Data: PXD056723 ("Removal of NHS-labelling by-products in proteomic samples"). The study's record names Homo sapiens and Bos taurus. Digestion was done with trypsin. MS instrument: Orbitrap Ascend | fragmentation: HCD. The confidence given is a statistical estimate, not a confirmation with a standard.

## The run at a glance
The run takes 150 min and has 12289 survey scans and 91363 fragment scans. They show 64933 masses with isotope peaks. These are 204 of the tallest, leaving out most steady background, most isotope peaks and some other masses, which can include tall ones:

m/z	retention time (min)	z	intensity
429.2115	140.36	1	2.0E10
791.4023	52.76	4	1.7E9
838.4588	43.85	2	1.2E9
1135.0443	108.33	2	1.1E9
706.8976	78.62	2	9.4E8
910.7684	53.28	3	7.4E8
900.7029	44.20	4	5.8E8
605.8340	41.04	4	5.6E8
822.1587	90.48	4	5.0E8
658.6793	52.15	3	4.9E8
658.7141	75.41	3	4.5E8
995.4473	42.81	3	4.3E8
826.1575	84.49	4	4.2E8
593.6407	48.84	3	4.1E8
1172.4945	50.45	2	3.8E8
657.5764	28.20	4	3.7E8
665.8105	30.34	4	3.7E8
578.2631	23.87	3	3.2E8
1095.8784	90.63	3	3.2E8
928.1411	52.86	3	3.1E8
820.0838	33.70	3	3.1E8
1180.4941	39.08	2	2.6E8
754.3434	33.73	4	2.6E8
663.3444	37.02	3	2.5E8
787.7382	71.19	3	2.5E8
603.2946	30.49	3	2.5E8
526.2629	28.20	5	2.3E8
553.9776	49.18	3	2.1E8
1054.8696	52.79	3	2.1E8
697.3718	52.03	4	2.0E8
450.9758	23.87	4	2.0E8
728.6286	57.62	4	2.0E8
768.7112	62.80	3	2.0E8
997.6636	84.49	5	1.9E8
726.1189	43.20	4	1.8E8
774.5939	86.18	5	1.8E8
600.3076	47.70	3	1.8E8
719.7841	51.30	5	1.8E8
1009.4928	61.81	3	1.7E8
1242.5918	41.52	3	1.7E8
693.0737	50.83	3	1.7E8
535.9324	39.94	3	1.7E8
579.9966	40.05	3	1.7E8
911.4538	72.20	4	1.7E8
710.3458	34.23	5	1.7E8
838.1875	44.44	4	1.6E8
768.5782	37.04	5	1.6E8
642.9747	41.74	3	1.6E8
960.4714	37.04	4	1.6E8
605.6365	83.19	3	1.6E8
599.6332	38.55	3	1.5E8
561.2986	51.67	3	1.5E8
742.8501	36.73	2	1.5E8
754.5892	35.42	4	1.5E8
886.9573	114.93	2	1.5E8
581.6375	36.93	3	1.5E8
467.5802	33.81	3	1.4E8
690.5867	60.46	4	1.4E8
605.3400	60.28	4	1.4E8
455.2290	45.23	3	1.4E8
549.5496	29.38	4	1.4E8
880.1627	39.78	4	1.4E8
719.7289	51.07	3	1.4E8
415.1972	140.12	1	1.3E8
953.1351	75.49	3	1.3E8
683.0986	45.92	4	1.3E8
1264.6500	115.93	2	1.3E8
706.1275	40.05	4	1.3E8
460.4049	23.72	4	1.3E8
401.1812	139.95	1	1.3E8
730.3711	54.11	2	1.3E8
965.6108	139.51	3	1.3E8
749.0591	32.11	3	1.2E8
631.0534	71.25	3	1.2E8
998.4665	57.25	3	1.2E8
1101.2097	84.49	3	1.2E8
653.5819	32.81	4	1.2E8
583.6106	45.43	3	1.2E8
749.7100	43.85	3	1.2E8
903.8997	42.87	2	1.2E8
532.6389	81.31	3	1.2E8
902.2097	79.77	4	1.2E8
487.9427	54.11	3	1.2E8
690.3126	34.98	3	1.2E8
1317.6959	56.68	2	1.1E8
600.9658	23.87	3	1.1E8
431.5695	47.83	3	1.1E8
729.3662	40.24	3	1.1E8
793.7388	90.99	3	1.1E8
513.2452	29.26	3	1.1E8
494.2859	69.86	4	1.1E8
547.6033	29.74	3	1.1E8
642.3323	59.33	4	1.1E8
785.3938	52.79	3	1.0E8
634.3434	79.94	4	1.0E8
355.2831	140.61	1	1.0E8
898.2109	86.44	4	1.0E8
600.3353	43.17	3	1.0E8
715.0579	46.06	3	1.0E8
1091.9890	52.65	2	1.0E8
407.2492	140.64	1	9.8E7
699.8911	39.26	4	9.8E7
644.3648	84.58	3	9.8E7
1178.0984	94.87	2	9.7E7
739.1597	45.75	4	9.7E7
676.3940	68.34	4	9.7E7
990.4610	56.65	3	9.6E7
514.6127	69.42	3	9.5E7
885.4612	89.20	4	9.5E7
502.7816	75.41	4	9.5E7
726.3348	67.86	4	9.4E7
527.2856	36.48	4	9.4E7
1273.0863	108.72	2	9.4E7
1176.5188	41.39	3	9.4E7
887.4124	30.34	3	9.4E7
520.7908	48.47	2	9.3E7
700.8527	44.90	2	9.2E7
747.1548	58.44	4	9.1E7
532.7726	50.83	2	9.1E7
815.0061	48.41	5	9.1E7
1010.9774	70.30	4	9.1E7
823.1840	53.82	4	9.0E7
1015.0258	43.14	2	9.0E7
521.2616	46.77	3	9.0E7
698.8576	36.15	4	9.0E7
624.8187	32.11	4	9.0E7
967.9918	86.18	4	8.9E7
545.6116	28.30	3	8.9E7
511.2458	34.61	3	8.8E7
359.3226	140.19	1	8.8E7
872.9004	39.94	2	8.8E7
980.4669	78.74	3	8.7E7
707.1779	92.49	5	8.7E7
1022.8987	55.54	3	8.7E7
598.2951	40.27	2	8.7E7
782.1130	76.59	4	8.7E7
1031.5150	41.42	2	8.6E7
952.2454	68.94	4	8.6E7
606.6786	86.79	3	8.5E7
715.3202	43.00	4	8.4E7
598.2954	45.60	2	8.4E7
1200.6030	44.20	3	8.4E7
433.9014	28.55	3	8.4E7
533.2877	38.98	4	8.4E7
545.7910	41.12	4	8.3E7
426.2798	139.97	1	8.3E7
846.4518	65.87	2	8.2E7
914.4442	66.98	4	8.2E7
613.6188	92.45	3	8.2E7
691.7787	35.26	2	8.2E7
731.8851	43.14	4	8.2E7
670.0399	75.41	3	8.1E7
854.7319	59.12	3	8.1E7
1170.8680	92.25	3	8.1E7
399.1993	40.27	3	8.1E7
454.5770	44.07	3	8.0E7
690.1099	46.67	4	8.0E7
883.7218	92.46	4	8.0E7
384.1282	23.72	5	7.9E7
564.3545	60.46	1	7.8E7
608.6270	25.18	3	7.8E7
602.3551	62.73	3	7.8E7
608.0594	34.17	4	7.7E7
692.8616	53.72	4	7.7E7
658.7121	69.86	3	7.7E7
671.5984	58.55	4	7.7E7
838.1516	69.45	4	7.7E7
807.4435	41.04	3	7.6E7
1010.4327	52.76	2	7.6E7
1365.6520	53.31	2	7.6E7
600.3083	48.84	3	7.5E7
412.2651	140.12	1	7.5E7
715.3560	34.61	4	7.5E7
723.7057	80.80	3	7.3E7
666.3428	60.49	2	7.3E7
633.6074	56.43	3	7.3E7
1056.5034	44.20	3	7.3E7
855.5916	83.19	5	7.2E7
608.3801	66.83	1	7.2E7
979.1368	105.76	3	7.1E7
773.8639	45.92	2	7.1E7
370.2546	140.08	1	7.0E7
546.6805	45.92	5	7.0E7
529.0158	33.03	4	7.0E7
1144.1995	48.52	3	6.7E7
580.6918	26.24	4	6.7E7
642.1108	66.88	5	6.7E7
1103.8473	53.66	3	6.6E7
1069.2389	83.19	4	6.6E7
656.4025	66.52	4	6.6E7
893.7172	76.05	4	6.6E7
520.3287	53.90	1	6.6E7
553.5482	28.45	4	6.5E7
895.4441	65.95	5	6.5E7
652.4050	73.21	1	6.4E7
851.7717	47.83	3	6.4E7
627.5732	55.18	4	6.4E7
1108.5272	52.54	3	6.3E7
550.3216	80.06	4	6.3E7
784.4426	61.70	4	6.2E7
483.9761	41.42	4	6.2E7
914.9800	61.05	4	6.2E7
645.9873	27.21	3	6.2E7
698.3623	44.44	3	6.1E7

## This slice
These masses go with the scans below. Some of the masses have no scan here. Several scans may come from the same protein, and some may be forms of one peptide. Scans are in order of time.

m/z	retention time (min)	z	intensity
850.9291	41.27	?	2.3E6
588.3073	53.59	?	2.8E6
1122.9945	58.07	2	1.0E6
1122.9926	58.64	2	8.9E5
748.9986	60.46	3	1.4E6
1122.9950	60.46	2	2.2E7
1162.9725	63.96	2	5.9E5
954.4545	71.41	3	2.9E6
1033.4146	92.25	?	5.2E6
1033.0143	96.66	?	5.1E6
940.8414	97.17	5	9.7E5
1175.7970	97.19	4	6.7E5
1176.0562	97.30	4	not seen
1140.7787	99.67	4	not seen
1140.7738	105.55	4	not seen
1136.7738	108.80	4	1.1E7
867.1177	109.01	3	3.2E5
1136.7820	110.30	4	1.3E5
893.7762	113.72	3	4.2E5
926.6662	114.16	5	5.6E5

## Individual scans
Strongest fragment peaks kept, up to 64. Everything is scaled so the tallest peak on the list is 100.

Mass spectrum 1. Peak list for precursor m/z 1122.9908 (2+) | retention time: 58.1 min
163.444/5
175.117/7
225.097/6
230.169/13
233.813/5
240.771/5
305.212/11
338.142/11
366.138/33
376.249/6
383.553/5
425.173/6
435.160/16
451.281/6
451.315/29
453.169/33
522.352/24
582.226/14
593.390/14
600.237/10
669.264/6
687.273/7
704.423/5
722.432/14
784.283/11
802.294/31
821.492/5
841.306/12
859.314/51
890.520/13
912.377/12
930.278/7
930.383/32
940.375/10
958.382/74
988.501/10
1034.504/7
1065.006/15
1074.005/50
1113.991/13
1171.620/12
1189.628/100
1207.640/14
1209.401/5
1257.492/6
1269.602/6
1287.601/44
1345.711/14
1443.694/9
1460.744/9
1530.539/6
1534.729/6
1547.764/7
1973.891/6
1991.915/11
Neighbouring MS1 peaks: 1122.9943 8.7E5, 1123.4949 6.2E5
Candidate: [Acetyl]-ADHSFSDGVPSDS[Phospho]VEAAK[TMTpro] - 99%
Source protein: Nucleosome assembly protein 1-like 4 (NAP1L4, Q99733)
What each peak is:
163.444/5 ?
175.117/7 ?
225.097/6 int(HS)
230.169/13 ?
233.813/5 ?
240.771/5 ?
305.212/11 tag ion
338.142/11 a3
366.138/33 b3
376.249/6 ?
383.553/5 ?
425.173/6 a4
435.160/16 b4-H2O
451.281/6 ?
451.315/29 y1
453.169/33 b4
522.352/24 y2
582.226/14 b5-H2O
593.390/14 y3
600.237/10 b5
669.264/6 b6-H2O
687.273/7 b6
704.423/5 y4-H2O
722.432/14 y4
784.283/11 b7-H2O
802.294/31 b7
821.492/5 y5
841.306/12 b8-H2O
859.314/51 b8
890.520/13 y6-H3PO4
912.377/12 ?
930.278/7 ?
930.383/32 a9
940.375/10 b9-H2O
958.382/74 b9
988.501/10 y6
1034.504/7 ?
1065.006/15 ?
1074.005/50 precursor-H3PO4++
1113.991/13 precursor-H2O++
1171.620/12 ?
1189.628/100 y9-H3PO4
1207.640/14 ?
1209.401/5 ?
1257.492/6 b12
1269.602/6 y9-H2O
1287.601/44 y9
1345.711/14 y11-H3PO4
1443.694/9 y11
1460.744/9 y12-H3PO4
1530.539/6 ?
1534.729/6 ?
1547.764/7 y13-H3PO4
1973.891/6 ?
1991.915/11 ?

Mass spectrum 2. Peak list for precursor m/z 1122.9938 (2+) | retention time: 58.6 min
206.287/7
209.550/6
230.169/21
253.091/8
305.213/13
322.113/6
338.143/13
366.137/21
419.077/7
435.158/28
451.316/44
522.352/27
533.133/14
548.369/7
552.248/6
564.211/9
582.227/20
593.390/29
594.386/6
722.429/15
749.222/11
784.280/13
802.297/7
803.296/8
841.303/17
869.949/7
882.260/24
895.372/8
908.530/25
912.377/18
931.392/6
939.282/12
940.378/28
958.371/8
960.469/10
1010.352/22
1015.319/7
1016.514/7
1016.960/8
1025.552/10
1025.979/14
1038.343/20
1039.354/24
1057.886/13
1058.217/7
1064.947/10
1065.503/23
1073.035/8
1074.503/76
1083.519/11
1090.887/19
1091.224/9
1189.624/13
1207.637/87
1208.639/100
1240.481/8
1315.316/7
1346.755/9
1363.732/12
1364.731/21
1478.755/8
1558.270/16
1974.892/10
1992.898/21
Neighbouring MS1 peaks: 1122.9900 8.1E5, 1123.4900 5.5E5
Same precursor as scan 1. A modification may sit on another residue here, which would move the fragments between the two sites. Shared peaks include scan 1's b3, y1, y2, y3 and y4.
Candidate: [Acetyl]-ADHS[Phospho]FSDGVPSDSVEAAK[TMTpro] - 99%
Source protein: Nucleosome assembly protein 1-like 4 (NAP1L4, Q99733)
What each peak is:
206.287/7 ?
209.550/6 ?
230.169/21 ?
253.091/8 int(DH)
305.213/13 tag ion
322.113/6 ?
338.143/13 a3
366.137/21 b3
419.077/7 ?
435.158/28 b4-H3PO4
451.316/44 y1
522.352/27 y2
533.133/14 b4
548.369/7 ?
552.248/6 ?
564.211/9 ?
582.227/20 b5-H3PO4
593.390/29 y3
594.386/6 ?
722.429/15 y4
749.222/11 b6-H2O
784.280/13 b7-H3PO4
802.297/7 ?
803.296/8 ?
841.303/17 b8-H3PO4
869.949/7 ?
882.260/24 b7
895.372/8 ?
908.530/25 y6
912.377/18 ?
931.392/6 ?
939.282/12 b8
940.378/28 b9-H3PO4
958.371/8 ?
960.469/10 ?
1010.352/22 a9
1015.319/7 ?
1016.514/7 ?
1016.960/8 ?
1025.552/10 ?
1025.979/14 ?
1038.343/20 b9
1039.354/24 b9 isotope
1057.886/13 ?
1058.217/7 ?
1064.947/10 ?
1065.503/23 ?
1073.035/8 ?
1074.503/76 ?
1083.519/11 ?
1090.887/19 ?
1091.224/9 ?
1189.624/13 y9-H2O
1207.637/87 y9
1208.639/100 y9 isotope
1240.481/8 ?
1315.316/7 ?
1346.755/9 ?
1363.732/12 y11
1364.731/21 ?
1478.755/8 y12
1558.270/16 ?
1974.892/10 ?
1992.898/21 ?

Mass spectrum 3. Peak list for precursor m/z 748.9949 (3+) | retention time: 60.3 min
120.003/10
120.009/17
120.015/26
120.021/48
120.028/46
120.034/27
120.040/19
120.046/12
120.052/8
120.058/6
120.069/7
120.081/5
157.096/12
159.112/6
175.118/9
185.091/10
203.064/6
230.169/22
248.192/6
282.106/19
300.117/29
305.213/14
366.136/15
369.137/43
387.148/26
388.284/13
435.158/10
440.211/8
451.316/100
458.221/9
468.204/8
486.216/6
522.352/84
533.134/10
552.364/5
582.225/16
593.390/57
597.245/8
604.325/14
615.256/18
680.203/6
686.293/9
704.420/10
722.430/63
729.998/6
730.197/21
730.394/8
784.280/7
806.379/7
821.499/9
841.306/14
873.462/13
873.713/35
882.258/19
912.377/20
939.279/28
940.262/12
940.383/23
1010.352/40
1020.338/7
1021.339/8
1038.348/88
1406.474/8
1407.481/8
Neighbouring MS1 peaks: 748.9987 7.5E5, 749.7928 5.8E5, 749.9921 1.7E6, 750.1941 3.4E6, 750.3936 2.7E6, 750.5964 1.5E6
Same neutral mass as scan 1, in a different charge state, but 2 min later. A modification may sit on another residue here, which would move the fragments between the two sites. Shared peaks include scan 1's b3, y1, y2, y3, y4 and y5.
Candidate: [Acetyl]-ADHS[Phospho]FSDGVPSDSVEAAK[TMTpro] - 99%
Source protein: Nucleosome assembly protein 1-like 4 (NAP1L4, Q99733)
What each peak is:
120.003/10 ?
120.009/17 ?
120.015/26 ?
120.021/48 ?
120.028/46 ?
120.034/27 ?
120.040/19 ?
120.046/12 ?
120.052/8 ?
120.058/6 ?
120.069/7 ?
120.081/5 imm F
157.096/12 int(GV)
159.112/6 ?
175.118/9 ?
185.091/10 int(PS)
203.064/6 int(SD)
230.169/22 ?
248.192/6 ?
282.106/19 int(PSD-H2O)
300.117/29 int(PSD)
305.213/14 tag ion
366.136/15 b3
369.137/43 ?
387.148/26 int(PSDS)
388.284/13 ?
435.158/10 b4-H3PO4
440.211/8 ?
451.316/100 y1
458.221/9 ?
468.204/8 ?
486.216/6 int(PSDSV)
522.352/84 y2
533.134/10 b4
552.364/5 ?
582.225/16 b5-H3PO4
593.390/57 y3
597.245/8 ?
604.325/14 y9++
615.256/18 int(PSDSVE)
680.203/6 b5
686.293/9 ?
704.420/10 y4-H2O
722.430/63 y4
729.998/6 ?
730.197/21 ?
730.394/8 ?
784.280/7 b7-H3PO4
806.379/7 ?
821.499/9 y5
841.306/14 b8-H3PO4
873.462/13 ?
873.713/35 ?
882.258/19 b7
912.377/20 ?
939.279/28 b8
940.262/12 ?
940.383/23 ?
1010.352/40 a9
1020.338/7 b9-H2O
1021.339/8 b9-H2O isotope
1038.348/88 b9
1406.474/8 b13-H2O
1407.481/8 b13-H2O isotope

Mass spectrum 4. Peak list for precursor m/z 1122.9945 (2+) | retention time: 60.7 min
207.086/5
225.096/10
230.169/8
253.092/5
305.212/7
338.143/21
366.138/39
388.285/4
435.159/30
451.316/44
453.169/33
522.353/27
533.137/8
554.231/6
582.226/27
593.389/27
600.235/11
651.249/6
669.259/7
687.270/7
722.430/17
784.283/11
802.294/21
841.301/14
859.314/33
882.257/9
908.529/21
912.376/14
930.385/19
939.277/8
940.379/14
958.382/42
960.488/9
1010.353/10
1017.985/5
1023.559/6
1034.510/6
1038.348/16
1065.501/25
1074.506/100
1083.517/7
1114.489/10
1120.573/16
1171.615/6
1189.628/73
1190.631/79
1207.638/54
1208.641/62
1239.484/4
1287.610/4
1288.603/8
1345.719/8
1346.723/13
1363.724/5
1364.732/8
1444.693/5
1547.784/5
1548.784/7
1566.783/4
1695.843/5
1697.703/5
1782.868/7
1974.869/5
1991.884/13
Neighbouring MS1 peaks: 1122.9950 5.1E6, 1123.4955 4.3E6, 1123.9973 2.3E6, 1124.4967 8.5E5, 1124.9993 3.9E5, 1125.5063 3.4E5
Same precursor as scan 2, but 2 min later. A modification may sit on another residue here, which would move the fragments between the two sites. Recurring here: scan 2's b3, y1, y2, y3, y4 and y6.
Candidate: [Acetyl]-ADHSFSDGVPS[Phospho]DSVEAAK[TMTpro] - 98%
Source protein: Nucleosome assembly protein 1-like 4 (NAP1L4, Q99733)
What each peak is:
207.086/5 int(HS-H2O)
225.096/10 int(HS)
230.169/8 ?
253.092/5 int(DH)
305.212/7 tag ion
338.143/21 a3
366.138/39 b3
388.285/4 ?
435.159/30 b4-H2O
451.316/44 y1
453.169/33 b4
522.353/27 y2
533.137/8 ?
554.231/6 ?
582.226/27 b5-H2O
593.389/27 y3
600.235/11 b5
651.249/6 ?
669.259/7 b6-H2O
687.270/7 b6
722.430/17 y4
784.283/11 b7-H2O
802.294/21 b7
841.301/14 b8-H2O
859.314/33 b8
882.257/9 ?
908.529/21 y6
912.376/14 ?
930.385/19 a9
939.277/8 ?
940.379/14 b9-H2O
958.382/42 b9
960.488/9 ?
1010.353/10 ?
1017.985/5 ?
1023.559/6 y7
1034.510/6 ?
1038.348/16 ?
1065.501/25 ?
1074.506/100 ?
1083.517/7 ?
1114.489/10 precursor-NH3++
1120.573/16 ?
1171.615/6 ?
1189.628/73 y9-H3PO4
1190.631/79 y9-H3PO4 isotope
1207.638/54 ?
1208.641/62 ?
1239.484/4 b12-H3PO4
1287.610/4 y9
1288.603/8 ?
1345.719/8 y11-H3PO4
1346.723/13 y11-H3PO4 isotope
1363.724/5 ?
1364.732/8 ?
1444.693/5 ?
1547.784/5 y13-H3PO4
1548.784/7 y13-H3PO4 isotope
1566.783/4 ?
1695.843/5 ?
1697.703/5 ?
1782.868/7 ?
1974.869/5 ?
1991.884/13 ?

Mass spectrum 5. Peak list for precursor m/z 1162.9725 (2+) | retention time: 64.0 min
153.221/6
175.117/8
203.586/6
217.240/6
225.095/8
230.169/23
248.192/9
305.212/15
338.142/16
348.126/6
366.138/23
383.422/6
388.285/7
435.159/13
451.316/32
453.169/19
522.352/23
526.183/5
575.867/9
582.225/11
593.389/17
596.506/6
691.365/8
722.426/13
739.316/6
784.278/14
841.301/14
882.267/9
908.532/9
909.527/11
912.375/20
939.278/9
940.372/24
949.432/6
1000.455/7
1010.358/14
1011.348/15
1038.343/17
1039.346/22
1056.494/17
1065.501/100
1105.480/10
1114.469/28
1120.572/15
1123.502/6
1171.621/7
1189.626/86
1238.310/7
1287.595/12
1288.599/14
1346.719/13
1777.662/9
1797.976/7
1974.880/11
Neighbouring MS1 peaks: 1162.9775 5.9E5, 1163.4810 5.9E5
Relative to scan 4, this peptide measures about 79.96 Da heavier. The peaks in common include scan 4's b3, b4, y1, y2, y3, y4, y6 and y9. Moved by the same mass: scan 4's b7 to 882.267, b8 to 939.278, b9 to 1038.343.
Candidate: [Acetyl]-ADHSFS[Phospho]DGVPS[Phospho]DSVEAAK[TMTpro] - 75%; alternatively [Acetyl]-ADHS[Phospho]FSDGVPS[Phospho]DSVEAAK[TMTpro] - 20%
Source protein: Nucleosome assembly protein 1-like 4 (NAP1L4, Q99733)
What each peak is, taking the likeliest candidate:
153.221/6 ?
175.117/8 ?
203.586/6 ?
217.240/6 ?
225.095/8 int(HS)
230.169/23 ?
248.192/9 ?
305.212/15 tag ion
338.142/16 a3
348.126/6 b3-H2O
366.138/23 b3
383.422/6 ?
388.285/7 ?
435.159/13 b4-H2O
451.316/32 y1
453.169/19 b4
522.352/23 y2
526.183/5 ?
575.867/9 ?
582.225/11 b5-H2O
593.389/17 y3
596.506/6 ?
691.365/8 ?
722.426/13 y4
739.316/6 ?
784.278/14 b7-H3PO4
841.301/14 b8-H3PO4
882.267/9 b7
908.532/9 y6
909.527/11 ?
912.375/20 ?
939.278/9 b8
940.372/24 b9-H3PO4
949.432/6 ?
1000.455/7 ?
1010.358/14 a9
1011.348/15 ?
1038.343/17 b9
1039.346/22 b9 isotope
1056.494/17 ?
1065.501/100 ?
1105.480/10 ?
1114.469/28 ?
1120.572/15 ?
1123.502/6 ?
1171.621/7 ?
1189.626/86 y9-H3PO4
1238.310/7 ?
1287.595/12 y9
1288.599/14 y9 isotope
1346.719/13 ?
1777.662/9 ?
1797.976/7 ?
1974.880/11 ?

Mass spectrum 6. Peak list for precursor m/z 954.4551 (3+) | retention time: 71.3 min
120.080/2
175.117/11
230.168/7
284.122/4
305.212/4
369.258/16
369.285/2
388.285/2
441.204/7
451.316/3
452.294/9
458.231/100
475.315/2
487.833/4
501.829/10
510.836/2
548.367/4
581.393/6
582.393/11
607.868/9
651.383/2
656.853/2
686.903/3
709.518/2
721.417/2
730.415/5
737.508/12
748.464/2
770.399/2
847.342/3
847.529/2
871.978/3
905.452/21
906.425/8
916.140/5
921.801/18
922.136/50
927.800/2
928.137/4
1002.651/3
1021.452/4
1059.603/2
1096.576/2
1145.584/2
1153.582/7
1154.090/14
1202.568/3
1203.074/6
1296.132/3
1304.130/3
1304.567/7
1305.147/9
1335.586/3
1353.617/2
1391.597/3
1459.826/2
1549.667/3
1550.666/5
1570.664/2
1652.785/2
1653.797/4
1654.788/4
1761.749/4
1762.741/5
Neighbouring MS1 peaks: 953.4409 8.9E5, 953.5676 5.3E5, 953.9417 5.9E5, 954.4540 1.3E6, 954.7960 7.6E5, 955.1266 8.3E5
Candidate: [TMTpro]-K[TMTpro]PS[Phospho]VPDSASPADDSFVDPGER - 99%
Source protein: SH2/SH3 adapter protein NCK1 (NCK1, P16333)
What each peak is:
120.080/2 imm F
175.117/11 y1
230.168/7 ?
284.122/4 int(PAD)
305.212/4 tag ion
369.258/16 b1++
369.285/2 ?
388.285/2 ?
441.204/7 y4-NH3
451.316/3 ?
452.294/9 b3-H3PO4++
458.231/100 y4
475.315/2 ?
487.833/4 ?
501.829/10 b4-H3PO4++
510.836/2 ?
548.367/4 ?
581.393/6 ?
582.393/11 ?
607.868/9 b6-H3PO4++
651.383/2 b7-H3PO4++
656.853/2 b6++
686.903/3 b8-H3PO4++
709.518/2 a1
721.417/2 ?
730.415/5 b9-H3PO4++
737.508/12 b1
748.464/2 ?
770.399/2 b9-H2O++
847.342/3 ?
847.529/2 ?
871.978/3 b12-H3PO4++
905.452/21 ?
906.425/8 y8
916.140/5 ?
921.801/18 precursor-H3PO4+++
922.136/50 precursor-H3PO4+++ isotope
927.800/2 ?
928.137/4 ?
1002.651/3 b4-H3PO4
1021.452/4 y9
1059.603/2 ?
1096.576/2 ?
1145.584/2 ?
1153.582/7 b17-H3PO4++
1154.090/14 b17-H3PO4++ isotope
1202.568/3 b17++
1203.074/6 b17++ isotope
1296.132/3 ?
1304.130/3 ?
1304.567/7 y12
1305.147/9 ?
1335.586/3 ?
1353.617/2 ?
1391.597/3 y13
1459.826/2 b9-H3PO4
1549.667/3 y15
1550.666/5 y15 isotope
1570.664/2 ?
1652.785/2 ?
1653.797/4 ?
1654.788/4 ?
1761.749/4 y17
1762.741/5 y17 isotope

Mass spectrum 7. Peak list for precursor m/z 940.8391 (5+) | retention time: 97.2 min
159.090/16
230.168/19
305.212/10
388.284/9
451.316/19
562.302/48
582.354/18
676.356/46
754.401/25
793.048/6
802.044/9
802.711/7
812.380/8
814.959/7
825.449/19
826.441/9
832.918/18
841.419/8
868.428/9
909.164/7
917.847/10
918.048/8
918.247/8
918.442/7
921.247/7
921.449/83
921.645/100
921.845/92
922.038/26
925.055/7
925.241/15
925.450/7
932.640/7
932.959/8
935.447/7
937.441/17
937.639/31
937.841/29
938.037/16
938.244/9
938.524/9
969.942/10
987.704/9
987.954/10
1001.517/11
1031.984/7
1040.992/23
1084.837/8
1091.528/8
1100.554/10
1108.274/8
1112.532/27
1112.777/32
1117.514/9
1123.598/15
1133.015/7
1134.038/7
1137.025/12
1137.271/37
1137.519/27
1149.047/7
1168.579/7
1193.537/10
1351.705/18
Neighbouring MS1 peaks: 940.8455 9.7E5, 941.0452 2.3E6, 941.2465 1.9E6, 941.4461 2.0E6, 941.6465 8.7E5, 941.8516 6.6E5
Candidate: [TMTpro]-REFITGDVEPTDAESEWHS[Phospho]ENEEEEK[TMTpro]LAGDMK[TMTpro] - 85%
Source protein: Nucleosome assembly protein 1-like 4 (NAP1L4, Q99733)
What each peak is:
159.090/16 imm W
230.168/19 ?
305.212/10 tag ion
388.284/9 ?
451.316/19 y1
562.302/48 b7++
582.354/18 y2
676.356/46 b9++
754.401/25 y4
793.048/6 ?
802.044/9 b18+++
802.711/7 ?
812.380/8 ?
814.959/7 y9++
825.449/19 y5
826.441/9 ?
832.918/18 b12++
841.419/8 ?
868.428/9 b13++
909.164/7 ?
917.847/10 ?
918.048/8 ?
918.247/8 ?
918.442/7 ?
921.247/7 precursor-H3PO4^5
921.449/83 ?
921.645/100 ?
921.845/92 ?
922.038/26 ?
925.055/7 ?
925.241/15 ?
925.450/7 ?
932.640/7 ?
932.959/8 b14++
935.447/7 ?
937.441/17 precursor-NH3^5
937.639/31 precursor-NH3^5 isotope
937.841/29 precursor-NH3^5 2nd isotope
938.037/16 precursor-NH3^5 3rd isotope
938.244/9 ?
938.524/9 y6
969.942/10 ?
987.704/9 ?
987.954/10 ?
1001.517/11 ?
1031.984/7 b16-H2O++
1040.992/23 b16++
1084.837/8 ?
1091.528/8 ?
1100.554/10 ?
1108.274/8 ?
1112.532/27 ?
1112.777/32 ?
1117.514/9 ?
1123.598/15 b7
1133.015/7 ?
1134.038/7 b17++
1137.025/12 ?
1137.271/37 ?
1137.519/27 ?
1149.047/7 y14++
1168.579/7 y15-H3PO4++
1193.537/10 ?
1351.705/18 b9

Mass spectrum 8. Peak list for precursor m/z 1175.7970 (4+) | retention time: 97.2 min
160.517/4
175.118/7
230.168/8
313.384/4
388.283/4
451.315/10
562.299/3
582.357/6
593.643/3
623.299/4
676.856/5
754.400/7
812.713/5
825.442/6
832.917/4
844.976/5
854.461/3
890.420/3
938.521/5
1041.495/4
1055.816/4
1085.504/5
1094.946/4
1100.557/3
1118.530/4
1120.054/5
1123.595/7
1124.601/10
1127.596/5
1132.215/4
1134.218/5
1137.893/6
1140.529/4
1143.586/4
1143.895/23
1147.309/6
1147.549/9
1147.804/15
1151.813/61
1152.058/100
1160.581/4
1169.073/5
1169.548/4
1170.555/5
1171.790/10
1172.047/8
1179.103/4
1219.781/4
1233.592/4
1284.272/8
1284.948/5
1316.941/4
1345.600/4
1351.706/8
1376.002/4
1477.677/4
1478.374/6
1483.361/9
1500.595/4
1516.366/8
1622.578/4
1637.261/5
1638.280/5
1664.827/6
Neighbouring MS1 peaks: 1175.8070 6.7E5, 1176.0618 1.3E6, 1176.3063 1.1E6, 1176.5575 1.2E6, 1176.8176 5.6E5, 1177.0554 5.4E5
Candidate: [TMTpro]-REFITGDVEPTDAESEWHS[Phospho]ENEEEEK[TMTpro]LAGDMK[TMTpro] - 50%; alternatively [TMTpro]-REFITGDVEPTDAES[Phospho]EWHSENEEEEK[TMTpro]LAGDMK[TMTpro] - 40%
Source protein: Nucleosome assembly protein 1-like 4 (NAP1L4, Q99733)
What each peak is, taking the likeliest candidate:
160.517/4 ?
175.118/7 ?
230.168/8 ?
313.384/4 ?
388.283/4 ?
451.315/10 y1
562.299/3 b7++
582.357/6 y2
593.643/3 ?
623.299/4 ?
676.856/5 ?
754.400/7 y4
812.713/5 ?
825.442/6 y5
832.917/4 b12++
844.976/5 ?
854.461/3 ?
890.420/3 ?
938.521/5 y6
1041.495/4 ?
1055.816/4 ?
1085.504/5 ?
1094.946/4 ?
1100.557/3 ?
1118.530/4 ?
1120.054/5 ?
1123.595/7 b7
1124.601/10 ?
1127.596/5 ?
1132.215/4 ?
1134.218/5 ?
1137.893/6 ?
1140.529/4 y14-NH3++
1143.586/4 ?
1143.895/23 ?
1147.309/6 ?
1147.549/9 ?
1147.804/15 ?
1151.813/61 ?
1152.058/100 ?
1160.581/4 ?
1169.073/5 ?
1169.548/4 ?
1170.555/5 ?
1171.790/10 ?
1172.047/8 ?
1179.103/4 ?
1219.781/4 ?
1233.592/4 ?
1284.272/8 ?
1284.948/5 ?
1316.941/4 ?
1345.600/4 ?
1351.706/8 b9
1376.002/4 ?
1477.677/4 ?
1478.374/6 ?
1483.361/9 ?
1500.595/4 ?
1516.366/8 ?
1622.578/4 ?
1637.261/5 ?
1638.280/5 ?
1664.827/6 b12

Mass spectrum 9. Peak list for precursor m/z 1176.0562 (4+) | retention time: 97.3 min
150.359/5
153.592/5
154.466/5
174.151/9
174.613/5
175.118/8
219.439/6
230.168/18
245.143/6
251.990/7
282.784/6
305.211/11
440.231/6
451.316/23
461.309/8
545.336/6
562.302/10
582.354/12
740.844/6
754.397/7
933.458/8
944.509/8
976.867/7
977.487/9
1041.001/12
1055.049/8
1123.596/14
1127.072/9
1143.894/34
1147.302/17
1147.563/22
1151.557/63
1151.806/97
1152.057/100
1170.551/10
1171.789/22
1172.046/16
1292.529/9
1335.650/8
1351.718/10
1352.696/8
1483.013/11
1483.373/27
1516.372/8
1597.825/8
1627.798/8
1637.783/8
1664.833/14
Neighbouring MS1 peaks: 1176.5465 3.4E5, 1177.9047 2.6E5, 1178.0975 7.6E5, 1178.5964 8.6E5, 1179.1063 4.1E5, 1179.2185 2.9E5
Candidate: [TMTpro]-REFITGDVEPTDAESEWHS[Phospho]ENEEEEK[TMTpro]LAGDMK[TMTpro] selected as M+1 - 65%; alternatively [TMTpro]-REFITGDVEPTDAES[Phospho]EWHSENEEEEK[TMTpro]LAGDMK[TMTpro] selected as M+1 - 20%; alternatively [TMTpro]-REFITGDVEPTDAESEWHS[Phospho]EN[Deamidated]EEEEK[TMTpro]LAGDMK[TMTpro] - 5%
Source protein: Nucleosome assembly protein 1-like 4 (NAP1L4, Q99733)
What each peak is, taking the likeliest candidate:
150.359/5 ?
153.592/5 ?
154.466/5 ?
174.151/9 ?
174.613/5 ?
175.118/8 ?
219.439/6 ?
230.168/18 ?
245.143/6 ?
251.990/7 ?
282.784/6 ?
305.211/11 tag ion
440.231/6 ?
451.316/23 y1
461.309/8 b1
545.336/6 ?
562.302/10 b7++
582.354/12 y2
740.844/6 ?
754.397/7 y4
933.458/8 ?
944.509/8 ?
976.867/7 ?
977.487/9 ?
1041.001/12 b16++
1055.049/8 ?
1123.596/14 b7
1127.072/9 ?
1143.894/34 ?
1147.302/17 ?
1147.563/22 ?
1151.557/63 ?
1151.806/97 ?
1152.057/100 ?
1170.551/10 ?
1171.789/22 ?
1172.046/16 ?
1292.529/9 ?
1335.650/8 ?
1351.718/10 b9
1352.696/8 ?
1483.013/11 ?
1483.373/27 ?
1516.372/8 ?
1597.825/8 ?
1627.798/8 ?
1637.783/8 ?
1664.833/14 b12

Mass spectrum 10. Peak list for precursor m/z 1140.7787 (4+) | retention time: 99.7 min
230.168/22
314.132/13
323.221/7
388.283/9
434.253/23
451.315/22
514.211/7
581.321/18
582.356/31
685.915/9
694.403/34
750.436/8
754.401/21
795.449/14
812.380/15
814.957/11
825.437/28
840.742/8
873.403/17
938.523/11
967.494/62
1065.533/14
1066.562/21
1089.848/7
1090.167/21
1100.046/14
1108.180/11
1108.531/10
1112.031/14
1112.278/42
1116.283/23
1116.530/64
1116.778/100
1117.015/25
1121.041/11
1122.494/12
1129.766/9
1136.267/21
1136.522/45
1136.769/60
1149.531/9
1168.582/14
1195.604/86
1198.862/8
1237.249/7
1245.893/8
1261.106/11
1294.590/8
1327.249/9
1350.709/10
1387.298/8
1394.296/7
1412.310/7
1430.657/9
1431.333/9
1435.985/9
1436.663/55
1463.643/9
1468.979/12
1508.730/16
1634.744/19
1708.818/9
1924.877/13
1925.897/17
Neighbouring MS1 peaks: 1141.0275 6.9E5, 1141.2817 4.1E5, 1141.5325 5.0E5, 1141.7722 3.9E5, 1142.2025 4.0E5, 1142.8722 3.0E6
Compared with scan 7, this peptide measures about 140.07 Da lighter. Shared peaks include scan 7's y1, y2, y4, y5, y6 and y9++.
Candidate: [TMTpro]-EFITGDVEPTDAESEW[Oxidation]HS[Phospho]ENEEEEK[TMTpro]LAGDMK[TMTpro] - 95%
Source protein: Nucleosome assembly protein 1-like 4 (NAP1L4, Q99733)
What each peak is:
230.168/22 ?
314.132/13 int(PTD)
323.221/7 ?
388.283/9 ?
434.253/23 b1
451.315/22 y1
514.211/7 int(PTDAE)
581.321/18 b2
582.356/31 y2
685.915/9 y7++
694.403/34 b3
750.436/8 y8++
754.401/21 y4
795.449/14 b4
812.380/15 ?
814.957/11 y9++
825.437/28 y5
840.742/8 ?
873.403/17 ?
938.523/11 y6
967.494/62 b6
1065.533/14 y13++
1066.562/21 b7
1089.848/7 ?
1090.167/21 ?
1100.046/14 y14-H3PO4++
1108.180/11 ?
1108.531/10 ?
1112.031/14 ?
1112.278/42 ?
1116.283/23 precursor-H3PO4++++
1116.530/64 precursor-H3PO4++++ isotope
1116.778/100 precursor-H3PO4++++ 2nd isotope
1117.015/25 ?
1121.041/11 ?
1122.494/12 y23+++
1129.766/9 ?
1136.267/21 precursor-H2O++++
1136.522/45 precursor-NH3++++
1136.769/60 precursor-NH3++++ isotope
1149.531/9 ?
1168.582/14 y15-H3PO4++
1195.604/86 b8
1198.862/8 ?
1237.249/7 ?
1245.893/8 b26+++
1261.106/11 ?
1294.590/8 ?
1327.249/9 y29+++
1350.709/10 ?
1387.298/8 ?
1394.296/7 ?
1412.310/7 ?
1430.657/9 ?
1431.333/9 ?
1435.985/9 ?
1436.663/55 ?
1463.643/9 ?
1468.979/12 ?
1508.730/16 b11
1634.744/19 ?
1708.818/9 b13
1924.877/13 b15
1925.897/17 b15 isotope

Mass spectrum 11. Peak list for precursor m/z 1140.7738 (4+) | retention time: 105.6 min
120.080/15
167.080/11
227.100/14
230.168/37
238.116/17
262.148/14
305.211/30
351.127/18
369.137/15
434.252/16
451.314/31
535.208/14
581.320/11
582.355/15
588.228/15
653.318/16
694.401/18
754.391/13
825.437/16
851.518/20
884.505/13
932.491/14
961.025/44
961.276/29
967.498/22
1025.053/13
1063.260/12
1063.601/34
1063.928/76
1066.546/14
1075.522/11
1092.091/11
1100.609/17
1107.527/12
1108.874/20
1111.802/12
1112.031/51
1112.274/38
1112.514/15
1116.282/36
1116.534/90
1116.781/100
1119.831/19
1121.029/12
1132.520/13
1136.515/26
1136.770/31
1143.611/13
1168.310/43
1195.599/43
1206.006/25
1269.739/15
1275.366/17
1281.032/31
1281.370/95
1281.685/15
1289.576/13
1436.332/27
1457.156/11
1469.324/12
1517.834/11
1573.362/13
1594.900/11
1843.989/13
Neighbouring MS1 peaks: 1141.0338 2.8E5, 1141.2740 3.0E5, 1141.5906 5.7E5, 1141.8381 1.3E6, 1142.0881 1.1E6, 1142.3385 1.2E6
The same precursor as scan 10, but 6 min later. A modification may sit on another residue here, which would move the fragments between the two sites. Recurring here: that scan's b2, b3, b6, b8, y1, y2, y4 and y5.
Candidate: [TMTpro]-EFITGDVEPT[Phospho]DAESEW[Oxidation]HSENEEEEK[TMTpro]LAGDMK[TMTpro] - 70%; alternatively [TMTpro]-EFITGDVEPT[Phospho]DAESEWH[Oxidation]SENEEEEK[TMTpro]LAGDMK[TMTpro] - 10%
Source protein: Nucleosome assembly protein 1-like 4 (NAP1L4, Q99733)
What each peak is, taking the likeliest candidate:
120.080/15 imm F
167.080/11 ?
227.100/14 ?
230.168/37 ?
238.116/17 ?
262.148/14 ?
305.211/30 tag ion
351.127/18 ?
369.137/15 ?
434.252/16 b1
451.314/31 y1
535.208/14 ?
581.320/11 b2
582.355/15 y2
588.228/15 ?
653.318/16 ?
694.401/18 b3
754.391/13 y4
825.437/16 y5
851.518/20 ?
884.505/13 ?
932.491/14 ?
961.025/44 ?
961.276/29 ?
967.498/22 b6
1025.053/13 ?
1063.260/12 ?
1063.601/34 ?
1063.928/76 ?
1066.546/14 ?
1075.522/11 ?
1092.091/11 ?
1100.609/17 ?
1107.527/12 ?
1108.874/20 ?
1111.802/12 ?
1112.031/51 ?
1112.274/38 ?
1112.514/15 ?
1116.282/36 precursor-H3PO4++++
1116.534/90 precursor-H3PO4++++ isotope
1116.781/100 precursor-H3PO4++++ 2nd isotope
1119.831/19 ?
1121.029/12 ?
1132.520/13 ?
1136.515/26 precursor-NH3++++
1136.770/31 precursor-NH3++++ isotope
1143.611/13 ?
1168.310/43 ?
1195.599/43 b8
1206.006/25 ?
1269.739/15 ?
1275.366/17 ?
1281.032/31 ?
1281.370/95 ?
1281.685/15 ?
1289.576/13 y28+++
1436.332/27 ?
1457.156/11 ?
1469.324/12 ?
1517.834/11 ?
1573.362/13 ?
1594.900/11 ?
1843.989/13 ?

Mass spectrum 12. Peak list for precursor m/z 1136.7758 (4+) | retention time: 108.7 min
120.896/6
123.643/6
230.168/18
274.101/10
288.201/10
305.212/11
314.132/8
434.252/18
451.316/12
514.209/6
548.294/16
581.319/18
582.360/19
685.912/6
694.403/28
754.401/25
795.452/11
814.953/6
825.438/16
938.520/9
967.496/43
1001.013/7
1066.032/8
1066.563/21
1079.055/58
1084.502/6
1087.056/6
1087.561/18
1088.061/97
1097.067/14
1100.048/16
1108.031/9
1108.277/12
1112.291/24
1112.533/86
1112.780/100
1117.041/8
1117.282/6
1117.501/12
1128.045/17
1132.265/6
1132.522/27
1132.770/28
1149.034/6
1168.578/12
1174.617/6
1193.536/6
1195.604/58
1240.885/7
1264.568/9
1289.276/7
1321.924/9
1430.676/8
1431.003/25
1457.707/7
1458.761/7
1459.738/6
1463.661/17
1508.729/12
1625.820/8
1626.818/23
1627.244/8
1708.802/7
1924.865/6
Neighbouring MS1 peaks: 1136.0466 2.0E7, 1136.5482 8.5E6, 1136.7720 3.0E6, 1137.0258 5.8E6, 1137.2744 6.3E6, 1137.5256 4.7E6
Against scan 10, this peptide measures about 16.01 Da lighter. Recurring here: that scan's b15, y1, y2, y4, y5, y6, y7++ and y9++. Shifted by that mass, divided by the ion's charge: scan 10's y29+++ to 1321.924.
Candidate: [TMTpro]-EFITGDVEPTDAESEWHS[Phospho]ENEEEEK[TMTpro]LAGDMK[TMTpro] - 99%
Source protein: Nucleosome assembly protein 1-like 4 (NAP1L4, Q99733)
What each peak is:
120.896/6 ?
123.643/6 ?
230.168/18 ?
274.101/10 int(TGD)
288.201/10 ?
305.212/11 tag ion
314.132/8 int(PTD)
434.252/18 b1
451.316/12 y1
514.209/6 int(PTDAE)
548.294/16 ?
581.319/18 b2
582.360/19 y2
685.912/6 y7++
694.403/28 b3
754.401/25 y4
795.452/11 b4
814.953/6 y9++
825.438/16 y5
938.520/9 y6
967.496/43 b6
1001.013/7 y12++
1066.032/8 ?
1066.563/21 b7
1079.055/58 ?
1084.502/6 ?
1087.056/6 ?
1087.561/18 ?
1088.061/97 ?
1097.067/14 ?
1100.048/16 y14-H3PO4++
1108.031/9 ?
1108.277/12 ?
1112.291/24 ?
1112.533/86 ?
1112.780/100 ?
1117.041/8 ?
1117.282/6 ?
1117.501/12 ?
1128.045/17 ?
1132.265/6 precursor-H2O++++
1132.522/27 precursor-NH3++++
1132.770/28 precursor-NH3++++ isotope
1149.034/6 y14++
1168.578/12 y15-H3PO4++
1174.617/6 ?
1193.536/6 ?
1195.604/58 b8
1240.885/7 ?
1264.568/9 ?
1289.276/7 ?
1321.924/9 y29+++
1430.676/8 ?
1431.003/25 ?
1457.707/7 ?
1458.761/7 ?
1459.738/6 ?
1463.661/17 ?
1508.729/12 b11
1625.820/8 ?
1626.818/23 ?
1627.244/8 ?
1708.802/7 b13
1924.865/6 b15

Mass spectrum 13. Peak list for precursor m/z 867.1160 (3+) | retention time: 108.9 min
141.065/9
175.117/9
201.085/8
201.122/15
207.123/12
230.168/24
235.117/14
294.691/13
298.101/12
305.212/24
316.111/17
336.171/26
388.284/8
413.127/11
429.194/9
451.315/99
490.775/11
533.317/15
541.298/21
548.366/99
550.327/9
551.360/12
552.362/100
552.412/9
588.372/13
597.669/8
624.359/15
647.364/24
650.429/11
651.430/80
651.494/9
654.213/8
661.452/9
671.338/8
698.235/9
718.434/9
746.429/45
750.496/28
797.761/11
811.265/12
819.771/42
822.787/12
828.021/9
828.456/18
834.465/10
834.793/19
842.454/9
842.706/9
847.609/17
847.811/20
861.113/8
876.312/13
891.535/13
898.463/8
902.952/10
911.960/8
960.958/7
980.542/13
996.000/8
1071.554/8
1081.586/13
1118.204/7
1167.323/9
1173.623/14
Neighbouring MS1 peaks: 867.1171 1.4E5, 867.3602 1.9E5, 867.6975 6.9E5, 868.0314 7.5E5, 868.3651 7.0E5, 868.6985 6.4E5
Candidate: [TMTpro]-LDNVPHTPSSY[Phospho]IETLPK[TMTpro] - 35%; alternatively [TMTpro]-LDNVPHTPSS[Phospho]YIETLPK[TMTpro] - 30%; alternatively [TMTpro]-LDNVPHTPS[Phospho]SYIETLPK[TMTpro] - 30%
Source protein: Nucleosome assembly protein 1-like 4 (NAP1L4, Q99733)
What each peak is, taking the likeliest candidate:
141.065/9 ?
175.117/9 ?
201.085/8 ?
201.122/15 ?
207.123/12 ?
230.168/24 ?
235.117/14 ?
294.691/13 ?
298.101/12 ?
305.212/24 tag ion
316.111/17 ?
336.171/26 ?
388.284/8 ?
413.127/11 ?
429.194/9 ?
451.315/99 y1
490.775/11 b6++
533.317/15 b2
541.298/21 b7++
548.366/99 y2
550.327/9 ?
551.360/12 ?
552.362/100 ?
552.412/9 ?
588.372/13 ?
597.669/8 ?
624.359/15 ?
647.364/24 b3
650.429/11 ?
651.430/80 ?
651.494/9 ?
654.213/8 ?
661.452/9 y3
671.338/8 ?
698.235/9 ?
718.434/9 a4
746.429/45 b4
750.496/28 ?
797.761/11 ?
811.265/12 ?
819.771/42 ?
822.787/12 ?
828.021/9 ?
828.456/18 ?
834.465/10 precursor-H3PO4+++
834.793/19 precursor-H3PO4+++ isotope
842.454/9 ?
842.706/9 ?
847.609/17 ?
847.811/20 ?
861.113/8 precursor-H2O+++
876.312/13 ?
891.535/13 y5
898.463/8 ?
902.952/10 ?
911.960/8 ?
960.958/7 b14-H2O++
980.542/13 b6
996.000/8 ?
1071.554/8 ?
1081.586/13 b7
1118.204/7 ?
1167.323/9 ?
1173.623/14 ?

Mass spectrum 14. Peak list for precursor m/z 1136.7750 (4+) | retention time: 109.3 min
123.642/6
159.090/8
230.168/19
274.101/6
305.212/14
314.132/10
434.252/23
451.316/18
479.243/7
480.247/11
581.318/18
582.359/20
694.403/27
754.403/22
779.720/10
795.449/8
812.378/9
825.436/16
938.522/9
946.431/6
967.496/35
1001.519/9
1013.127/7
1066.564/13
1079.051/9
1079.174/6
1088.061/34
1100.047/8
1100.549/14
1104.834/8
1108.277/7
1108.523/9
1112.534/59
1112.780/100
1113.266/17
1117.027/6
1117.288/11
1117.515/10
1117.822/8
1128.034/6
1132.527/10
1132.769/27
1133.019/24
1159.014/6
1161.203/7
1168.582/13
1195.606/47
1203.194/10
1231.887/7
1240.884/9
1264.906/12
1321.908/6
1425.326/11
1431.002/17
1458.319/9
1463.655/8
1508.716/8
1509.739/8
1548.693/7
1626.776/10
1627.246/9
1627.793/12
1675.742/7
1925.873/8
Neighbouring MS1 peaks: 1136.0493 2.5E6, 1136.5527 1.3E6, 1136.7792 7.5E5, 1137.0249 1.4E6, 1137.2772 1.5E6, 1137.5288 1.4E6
The same precursor as scan 12. Shared peaks include that scan's b7, b8, b11, y1, y2, y4, y5 and y6.
Candidate: [TMTpro]-EFITGDVEPTDAESEWHS[Phospho]ENEEEEK[TMTpro]LAGDMK[TMTpro] - 95%
Source protein: Nucleosome assembly protein 1-like 4 (NAP1L4, Q99733)
What each peak is:
123.642/6 ?
159.090/8 imm W
230.168/19 ?
274.101/6 int(TGD)
305.212/14 tag ion
314.132/10 int(PTD)
434.252/23 b1
451.316/18 y1
479.243/7 ?
480.247/11 ?
581.318/18 b2
582.359/20 y2
694.403/27 b3
754.403/22 y4
779.720/10 ?
795.449/8 b4
812.378/9 ?
825.436/16 y5
938.522/9 y6
946.431/6 ?
967.496/35 b6
1001.519/9 ?
1013.127/7 ?
1066.564/13 b7
1079.051/9 ?
1079.174/6 ?
1088.061/34 ?
1100.047/8 y14-H3PO4++
1100.549/14 y14-H3PO4++ isotope
1104.834/8 ?
1108.277/7 ?
1108.523/9 ?
1112.534/59 ?
1112.780/100 ?
1113.266/17 ?
1117.027/6 ?
1117.288/11 ?
1117.515/10 ?
1117.822/8 ?
1128.034/6 ?
1132.527/10 precursor-NH3++++
1132.769/27 precursor-NH3++++ isotope
1133.019/24 precursor-NH3++++ 2nd isotope
1159.014/6 b18-H3PO4++
1161.203/7 ?
1168.582/13 y15-H3PO4++
1195.606/47 b8
1203.194/10 ?
1231.887/7 ?
1240.884/9 ?
1264.906/12 ?
1321.908/6 ?
1425.326/11 ?
1431.002/17 ?
1458.319/9 ?
1463.655/8 ?
1508.716/8 b11
1509.739/8 ?
1548.693/7 ?
1626.776/10 ?
1627.246/9 ?
1627.793/12 ?
1675.742/7 ?
1925.873/8 ?

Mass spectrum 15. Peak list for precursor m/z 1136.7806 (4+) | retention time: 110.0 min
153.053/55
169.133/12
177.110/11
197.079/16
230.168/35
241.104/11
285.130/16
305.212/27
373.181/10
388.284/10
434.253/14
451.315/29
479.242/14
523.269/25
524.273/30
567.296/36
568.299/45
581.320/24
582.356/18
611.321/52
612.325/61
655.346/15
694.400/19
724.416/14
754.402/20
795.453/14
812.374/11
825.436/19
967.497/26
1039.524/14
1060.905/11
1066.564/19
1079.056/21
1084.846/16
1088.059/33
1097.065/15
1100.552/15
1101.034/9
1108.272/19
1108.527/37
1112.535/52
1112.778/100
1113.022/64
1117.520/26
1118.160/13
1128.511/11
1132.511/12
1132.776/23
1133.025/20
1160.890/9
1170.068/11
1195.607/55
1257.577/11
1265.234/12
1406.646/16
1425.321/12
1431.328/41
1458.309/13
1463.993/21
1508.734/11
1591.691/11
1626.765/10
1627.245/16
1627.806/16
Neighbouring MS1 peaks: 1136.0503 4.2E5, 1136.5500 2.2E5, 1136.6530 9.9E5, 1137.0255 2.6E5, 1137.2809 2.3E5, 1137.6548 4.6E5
Candidate: [TMTpro]-EFITGDVEPTDAES[Phospho]EWHSENEEEEK[TMTpro]LAGDMK[TMTpro] - 45%; alternatively [TMTpro]-EFITGDVEPTDAESEWHS[Phospho]ENEEEEK[TMTpro]LAGDMK[TMTpro] - 45%
Source protein: Nucleosome assembly protein 1-like 4 (NAP1L4, Q99733)
What each peak is, taking the likeliest candidate:
153.053/55 ?
169.133/12 ?
177.110/11 ?
197.079/16 ?
230.168/35 ?
241.104/11 ?
285.130/16 ?
305.212/27 tag ion
373.181/10 ?
388.284/10 ?
434.253/14 b1
451.315/29 y1
479.242/14 ?
523.269/25 ?
524.273/30 ?
567.296/36 ?
568.299/45 ?
581.320/24 b2
582.356/18 y2
611.321/52 ?
612.325/61 ?
655.346/15 ?
694.400/19 b3
724.416/14 ?
754.402/20 y4
795.453/14 b4
812.374/11 ?
825.436/19 y5
967.497/26 b6
1039.524/14 ?
1060.905/11 ?
1066.564/19 b7
1079.056/21 ?
1084.846/16 ?
1088.059/33 ?
1097.065/15 ?
1100.552/15 ?
1101.034/9 ?
1108.272/19 ?
1108.527/37 ?
1112.535/52 ?
1112.778/100 ?
1113.022/64 ?
1117.520/26 ?
1118.160/13 ?
1128.511/11 ?
1132.511/12 precursor-NH3++++
1132.776/23 ?
1133.025/20 ?
1160.890/9 ?
1170.068/11 ?
1195.607/55 b8
1257.577/11 ?
1265.234/12 ?
1406.646/16 ?
1425.321/12 ?
1431.328/41 ?
1458.309/13 ?
1463.993/21 ?
1508.734/11 b11
1591.691/11 ?
1626.765/10 ?
1627.245/16 ?
1627.806/16 ?

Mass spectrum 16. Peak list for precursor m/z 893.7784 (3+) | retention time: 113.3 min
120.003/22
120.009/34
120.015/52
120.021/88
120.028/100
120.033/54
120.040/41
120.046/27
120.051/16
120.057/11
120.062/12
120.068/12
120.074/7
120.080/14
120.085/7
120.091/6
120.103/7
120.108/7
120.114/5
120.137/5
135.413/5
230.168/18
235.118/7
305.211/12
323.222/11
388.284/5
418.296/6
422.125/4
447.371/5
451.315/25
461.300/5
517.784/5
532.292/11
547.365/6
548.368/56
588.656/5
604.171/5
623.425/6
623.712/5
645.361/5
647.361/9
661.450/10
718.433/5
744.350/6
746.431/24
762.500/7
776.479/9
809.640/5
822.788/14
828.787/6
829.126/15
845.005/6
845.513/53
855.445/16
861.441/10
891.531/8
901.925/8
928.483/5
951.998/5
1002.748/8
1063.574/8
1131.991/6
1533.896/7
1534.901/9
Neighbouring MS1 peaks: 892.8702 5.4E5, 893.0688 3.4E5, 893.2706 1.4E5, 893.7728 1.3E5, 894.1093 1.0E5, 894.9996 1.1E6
Candidate: [TMTpro]-LDNVPHT[Phospho]PSS[Phospho]YIETLPK[TMTpro] - 45%; alternatively [TMTpro]-LDNVPHT[Phospho]PS[Phospho]SYIETLPK[TMTpro] - 40%; alternatively [TMTpro]-LDNVPHT[Phospho]PSSY[Phospho]IETLPK[TMTpro] - 15%
Source protein: Nucleosome assembly protein 1-like 4 (NAP1L4, Q99733)
What each peak is, taking the likeliest candidate:
120.003/22 ?
120.009/34 ?
120.015/52 ?
120.021/88 ?
120.028/100 ?
120.033/54 ?
120.040/41 ?
120.046/27 ?
120.051/16 ?
120.057/11 ?
120.062/12 ?
120.068/12 ?
120.074/7 ?
120.080/14 ?
120.085/7 ?
120.091/6 ?
120.103/7 ?
120.108/7 ?
120.114/5 ?
120.137/5 ?
135.413/5 ?
230.168/18 ?
235.118/7 ?
305.211/12 tag ion
323.222/11 ?
388.284/5 ?
418.296/6 b1
422.125/4 ?
447.371/5 ?
451.315/25 y1
461.300/5 ?
517.784/5 ?
532.292/11 b7-H3PO4++
547.365/6 ?
548.368/56 y2
588.656/5 ?
604.171/5 ?
623.425/6 ?
623.712/5 ?
645.361/5 ?
647.361/9 b3
661.450/10 y3
718.433/5 a4
744.350/6 ?
746.431/24 b4
762.500/7 y4
776.479/9 ?
809.640/5 ?
822.788/14 ?
828.787/6 ?
829.126/15 ?
845.005/6 ?
845.513/53 ?
855.445/16 ?
861.441/10 ?
891.531/8 y5
901.925/8 ?
928.483/5 ?
951.998/5 ?
1002.748/8 ?
1063.574/8 b7-H3PO4
1131.991/6 ?
1533.896/7 ?
1534.901/9 ?

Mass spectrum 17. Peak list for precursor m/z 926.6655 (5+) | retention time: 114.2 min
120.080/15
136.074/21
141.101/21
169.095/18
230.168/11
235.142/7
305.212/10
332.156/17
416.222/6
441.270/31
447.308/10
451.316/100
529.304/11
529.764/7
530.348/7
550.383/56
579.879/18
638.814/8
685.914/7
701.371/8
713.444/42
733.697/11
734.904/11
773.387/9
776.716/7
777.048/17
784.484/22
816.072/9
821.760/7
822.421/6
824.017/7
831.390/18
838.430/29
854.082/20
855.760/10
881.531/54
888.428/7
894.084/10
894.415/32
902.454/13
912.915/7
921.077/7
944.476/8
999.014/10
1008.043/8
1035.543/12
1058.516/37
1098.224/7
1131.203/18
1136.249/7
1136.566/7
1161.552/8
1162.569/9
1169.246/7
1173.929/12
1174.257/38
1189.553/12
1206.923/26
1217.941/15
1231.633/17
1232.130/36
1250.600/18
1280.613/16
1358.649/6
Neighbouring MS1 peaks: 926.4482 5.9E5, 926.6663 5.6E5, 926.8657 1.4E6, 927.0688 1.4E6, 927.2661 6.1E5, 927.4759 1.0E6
Candidate: [TMTpro]-RK[TMTpro]PS[Phospho]VPDSASPADDSFVDPGERLYDLNMPAYVK[TMTpro] - 90%
Source protein: SH2/SH3 adapter protein NCK1 (NCK1, P16333)
What each peak is:
120.080/15 imm F
136.074/21 imm Y
141.101/21 int(PA-CO)
169.095/18 int(PA)
230.168/11 ?
235.142/7 ?
305.212/10 tag ion
332.156/17 int(PAY)
416.222/6 ?
441.270/31 y5++
447.308/10 b2++
451.316/100 y1
529.304/11 ?
529.764/7 ?
530.348/7 b4-H3PO4++
550.383/56 y2
579.879/18 b5-H3PO4++
638.814/8 ?
685.914/7 b7-H3PO4++
701.371/8 ?
713.444/42 y3
733.697/11 b15+++
734.904/11 b7++
773.387/9 ?
776.716/7 ?
777.048/17 ?
784.484/22 y4
816.072/9 ?
821.760/7 ?
822.421/6 ?
824.017/7 ?
831.390/18 ?
838.430/29 ?
854.082/20 b18+++
855.760/10 ?
881.531/54 y5
888.428/7 ?
894.084/10 ?
894.415/32 ?
902.454/13 ?
912.915/7 ?
921.077/7 ?
944.476/8 ?
999.014/10 b13++
1008.043/8 ?
1035.543/12 y15++
1058.516/37 ?
1098.224/7 ?
1131.203/18 ?
1136.249/7 ?
1136.566/7 ?
1161.552/8 ?
1162.569/9 ?
1169.246/7 ?
1173.929/12 ?
1174.257/38 ?
1189.553/12 ?
1206.923/26 ?
1217.941/15 ?
1231.633/17 b18-H3PO4++
1232.130/36 b18-H3PO4++ isotope
1250.600/18 ?
1280.613/16 b18++
1358.649/6 ?

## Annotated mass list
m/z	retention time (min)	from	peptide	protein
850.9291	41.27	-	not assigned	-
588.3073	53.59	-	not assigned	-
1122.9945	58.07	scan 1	[Acetyl]-ADHSFSDGVPSDS[Phospho]VEAAK[TMTpro]	NAP1L4
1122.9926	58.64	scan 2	[Acetyl]-ADHS[Phospho]FSDGVPSDSVEAAK[TMTpro]	NAP1L4
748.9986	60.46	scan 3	[Acetyl]-ADHS[Phospho]FSDGVPSDSVEAAK[TMTpro]	NAP1L4
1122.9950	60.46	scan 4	[Acetyl]-ADHSFSDGVPS[Phospho]DSVEAAK[TMTpro]	NAP1L4
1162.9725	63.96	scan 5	[Acetyl]-ADHSFS[Phospho]DGVPS[Phospho]DSVEAAK[TMTpro] (site uncertain)	NAP1L4
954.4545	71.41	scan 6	[TMTpro]-K[TMTpro]PS[Phospho]VPDSASPADDSFVDPGER	NCK1
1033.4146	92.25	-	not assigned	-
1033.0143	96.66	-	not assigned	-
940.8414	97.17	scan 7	[TMTpro]-REFITGDVEPTDAESEWHS[Phospho]ENEEEEK[TMTpro]LAGDMK[TMTpro]	NAP1L4
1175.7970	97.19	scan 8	[TMTpro]-REFITGDVEPTDAESEWHS[Phospho]ENEEEEK[TMTpro]LAGDMK[TMTpro] (site uncertain)	NAP1L4
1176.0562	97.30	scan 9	[TMTpro]-REFITGDVEPTDAESEWHS[Phospho]ENEEEEK[TMTpro]LAGDMK[TMTpro] selected as M+1 (modification uncertain)	NAP1L4
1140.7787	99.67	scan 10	[TMTpro]-EFITGDVEPTDAESEW[Oxidation]HS[Phospho]ENEEEEK[TMTpro]LAGDMK[TMTpro]	NAP1L4
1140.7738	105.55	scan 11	[TMTpro]-EFITGDVEPT[Phospho]DAESEW[Oxidation]HSENEEEEK[TMTpro]LAGDMK[TMTpro] (site uncertain)	NAP1L4
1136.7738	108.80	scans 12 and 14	[TMTpro]-EFITGDVEPTDAESEWHS[Phospho]ENEEEEK[TMTpro]LAGDMK[TMTpro]	NAP1L4
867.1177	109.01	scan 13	[TMTpro]-LDNVPHTPSSY[Phospho]IETLPK[TMTpro] (site uncertain)	NAP1L4
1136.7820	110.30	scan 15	[TMTpro]-EFITGDVEPTDAES[Phospho]EWHSENEEEEK[TMTpro]LAGDMK[TMTpro] (site uncertain)	NAP1L4
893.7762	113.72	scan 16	[TMTpro]-LDNVPHT[Phospho]PSS[Phospho]YIETLPK[TMTpro] (site uncertain)	NAP1L4
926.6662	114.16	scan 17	[TMTpro]-RK[TMTpro]PS[Phospho]VPDSASPADDSFVDPGERLYDLNMPAYVK[TMTpro]	NCK1

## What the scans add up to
- Scans 1, 2, 3, 4, 5, 7, 8, 9, 10, 11, 12, 13, 14, 15 and 16: 4 peptides of Nucleosome assembly protein 1-like 4 (NAP1L4, Q99733). These scans cover residues 2-19, 45-61 and 107-138 of its 375 residues.
- Scans 6 and 17: 2 peptides of SH2/SH3 adapter protein NCK1 (NCK1, P16333). These scans cover residues 82-114 of its 377 residues.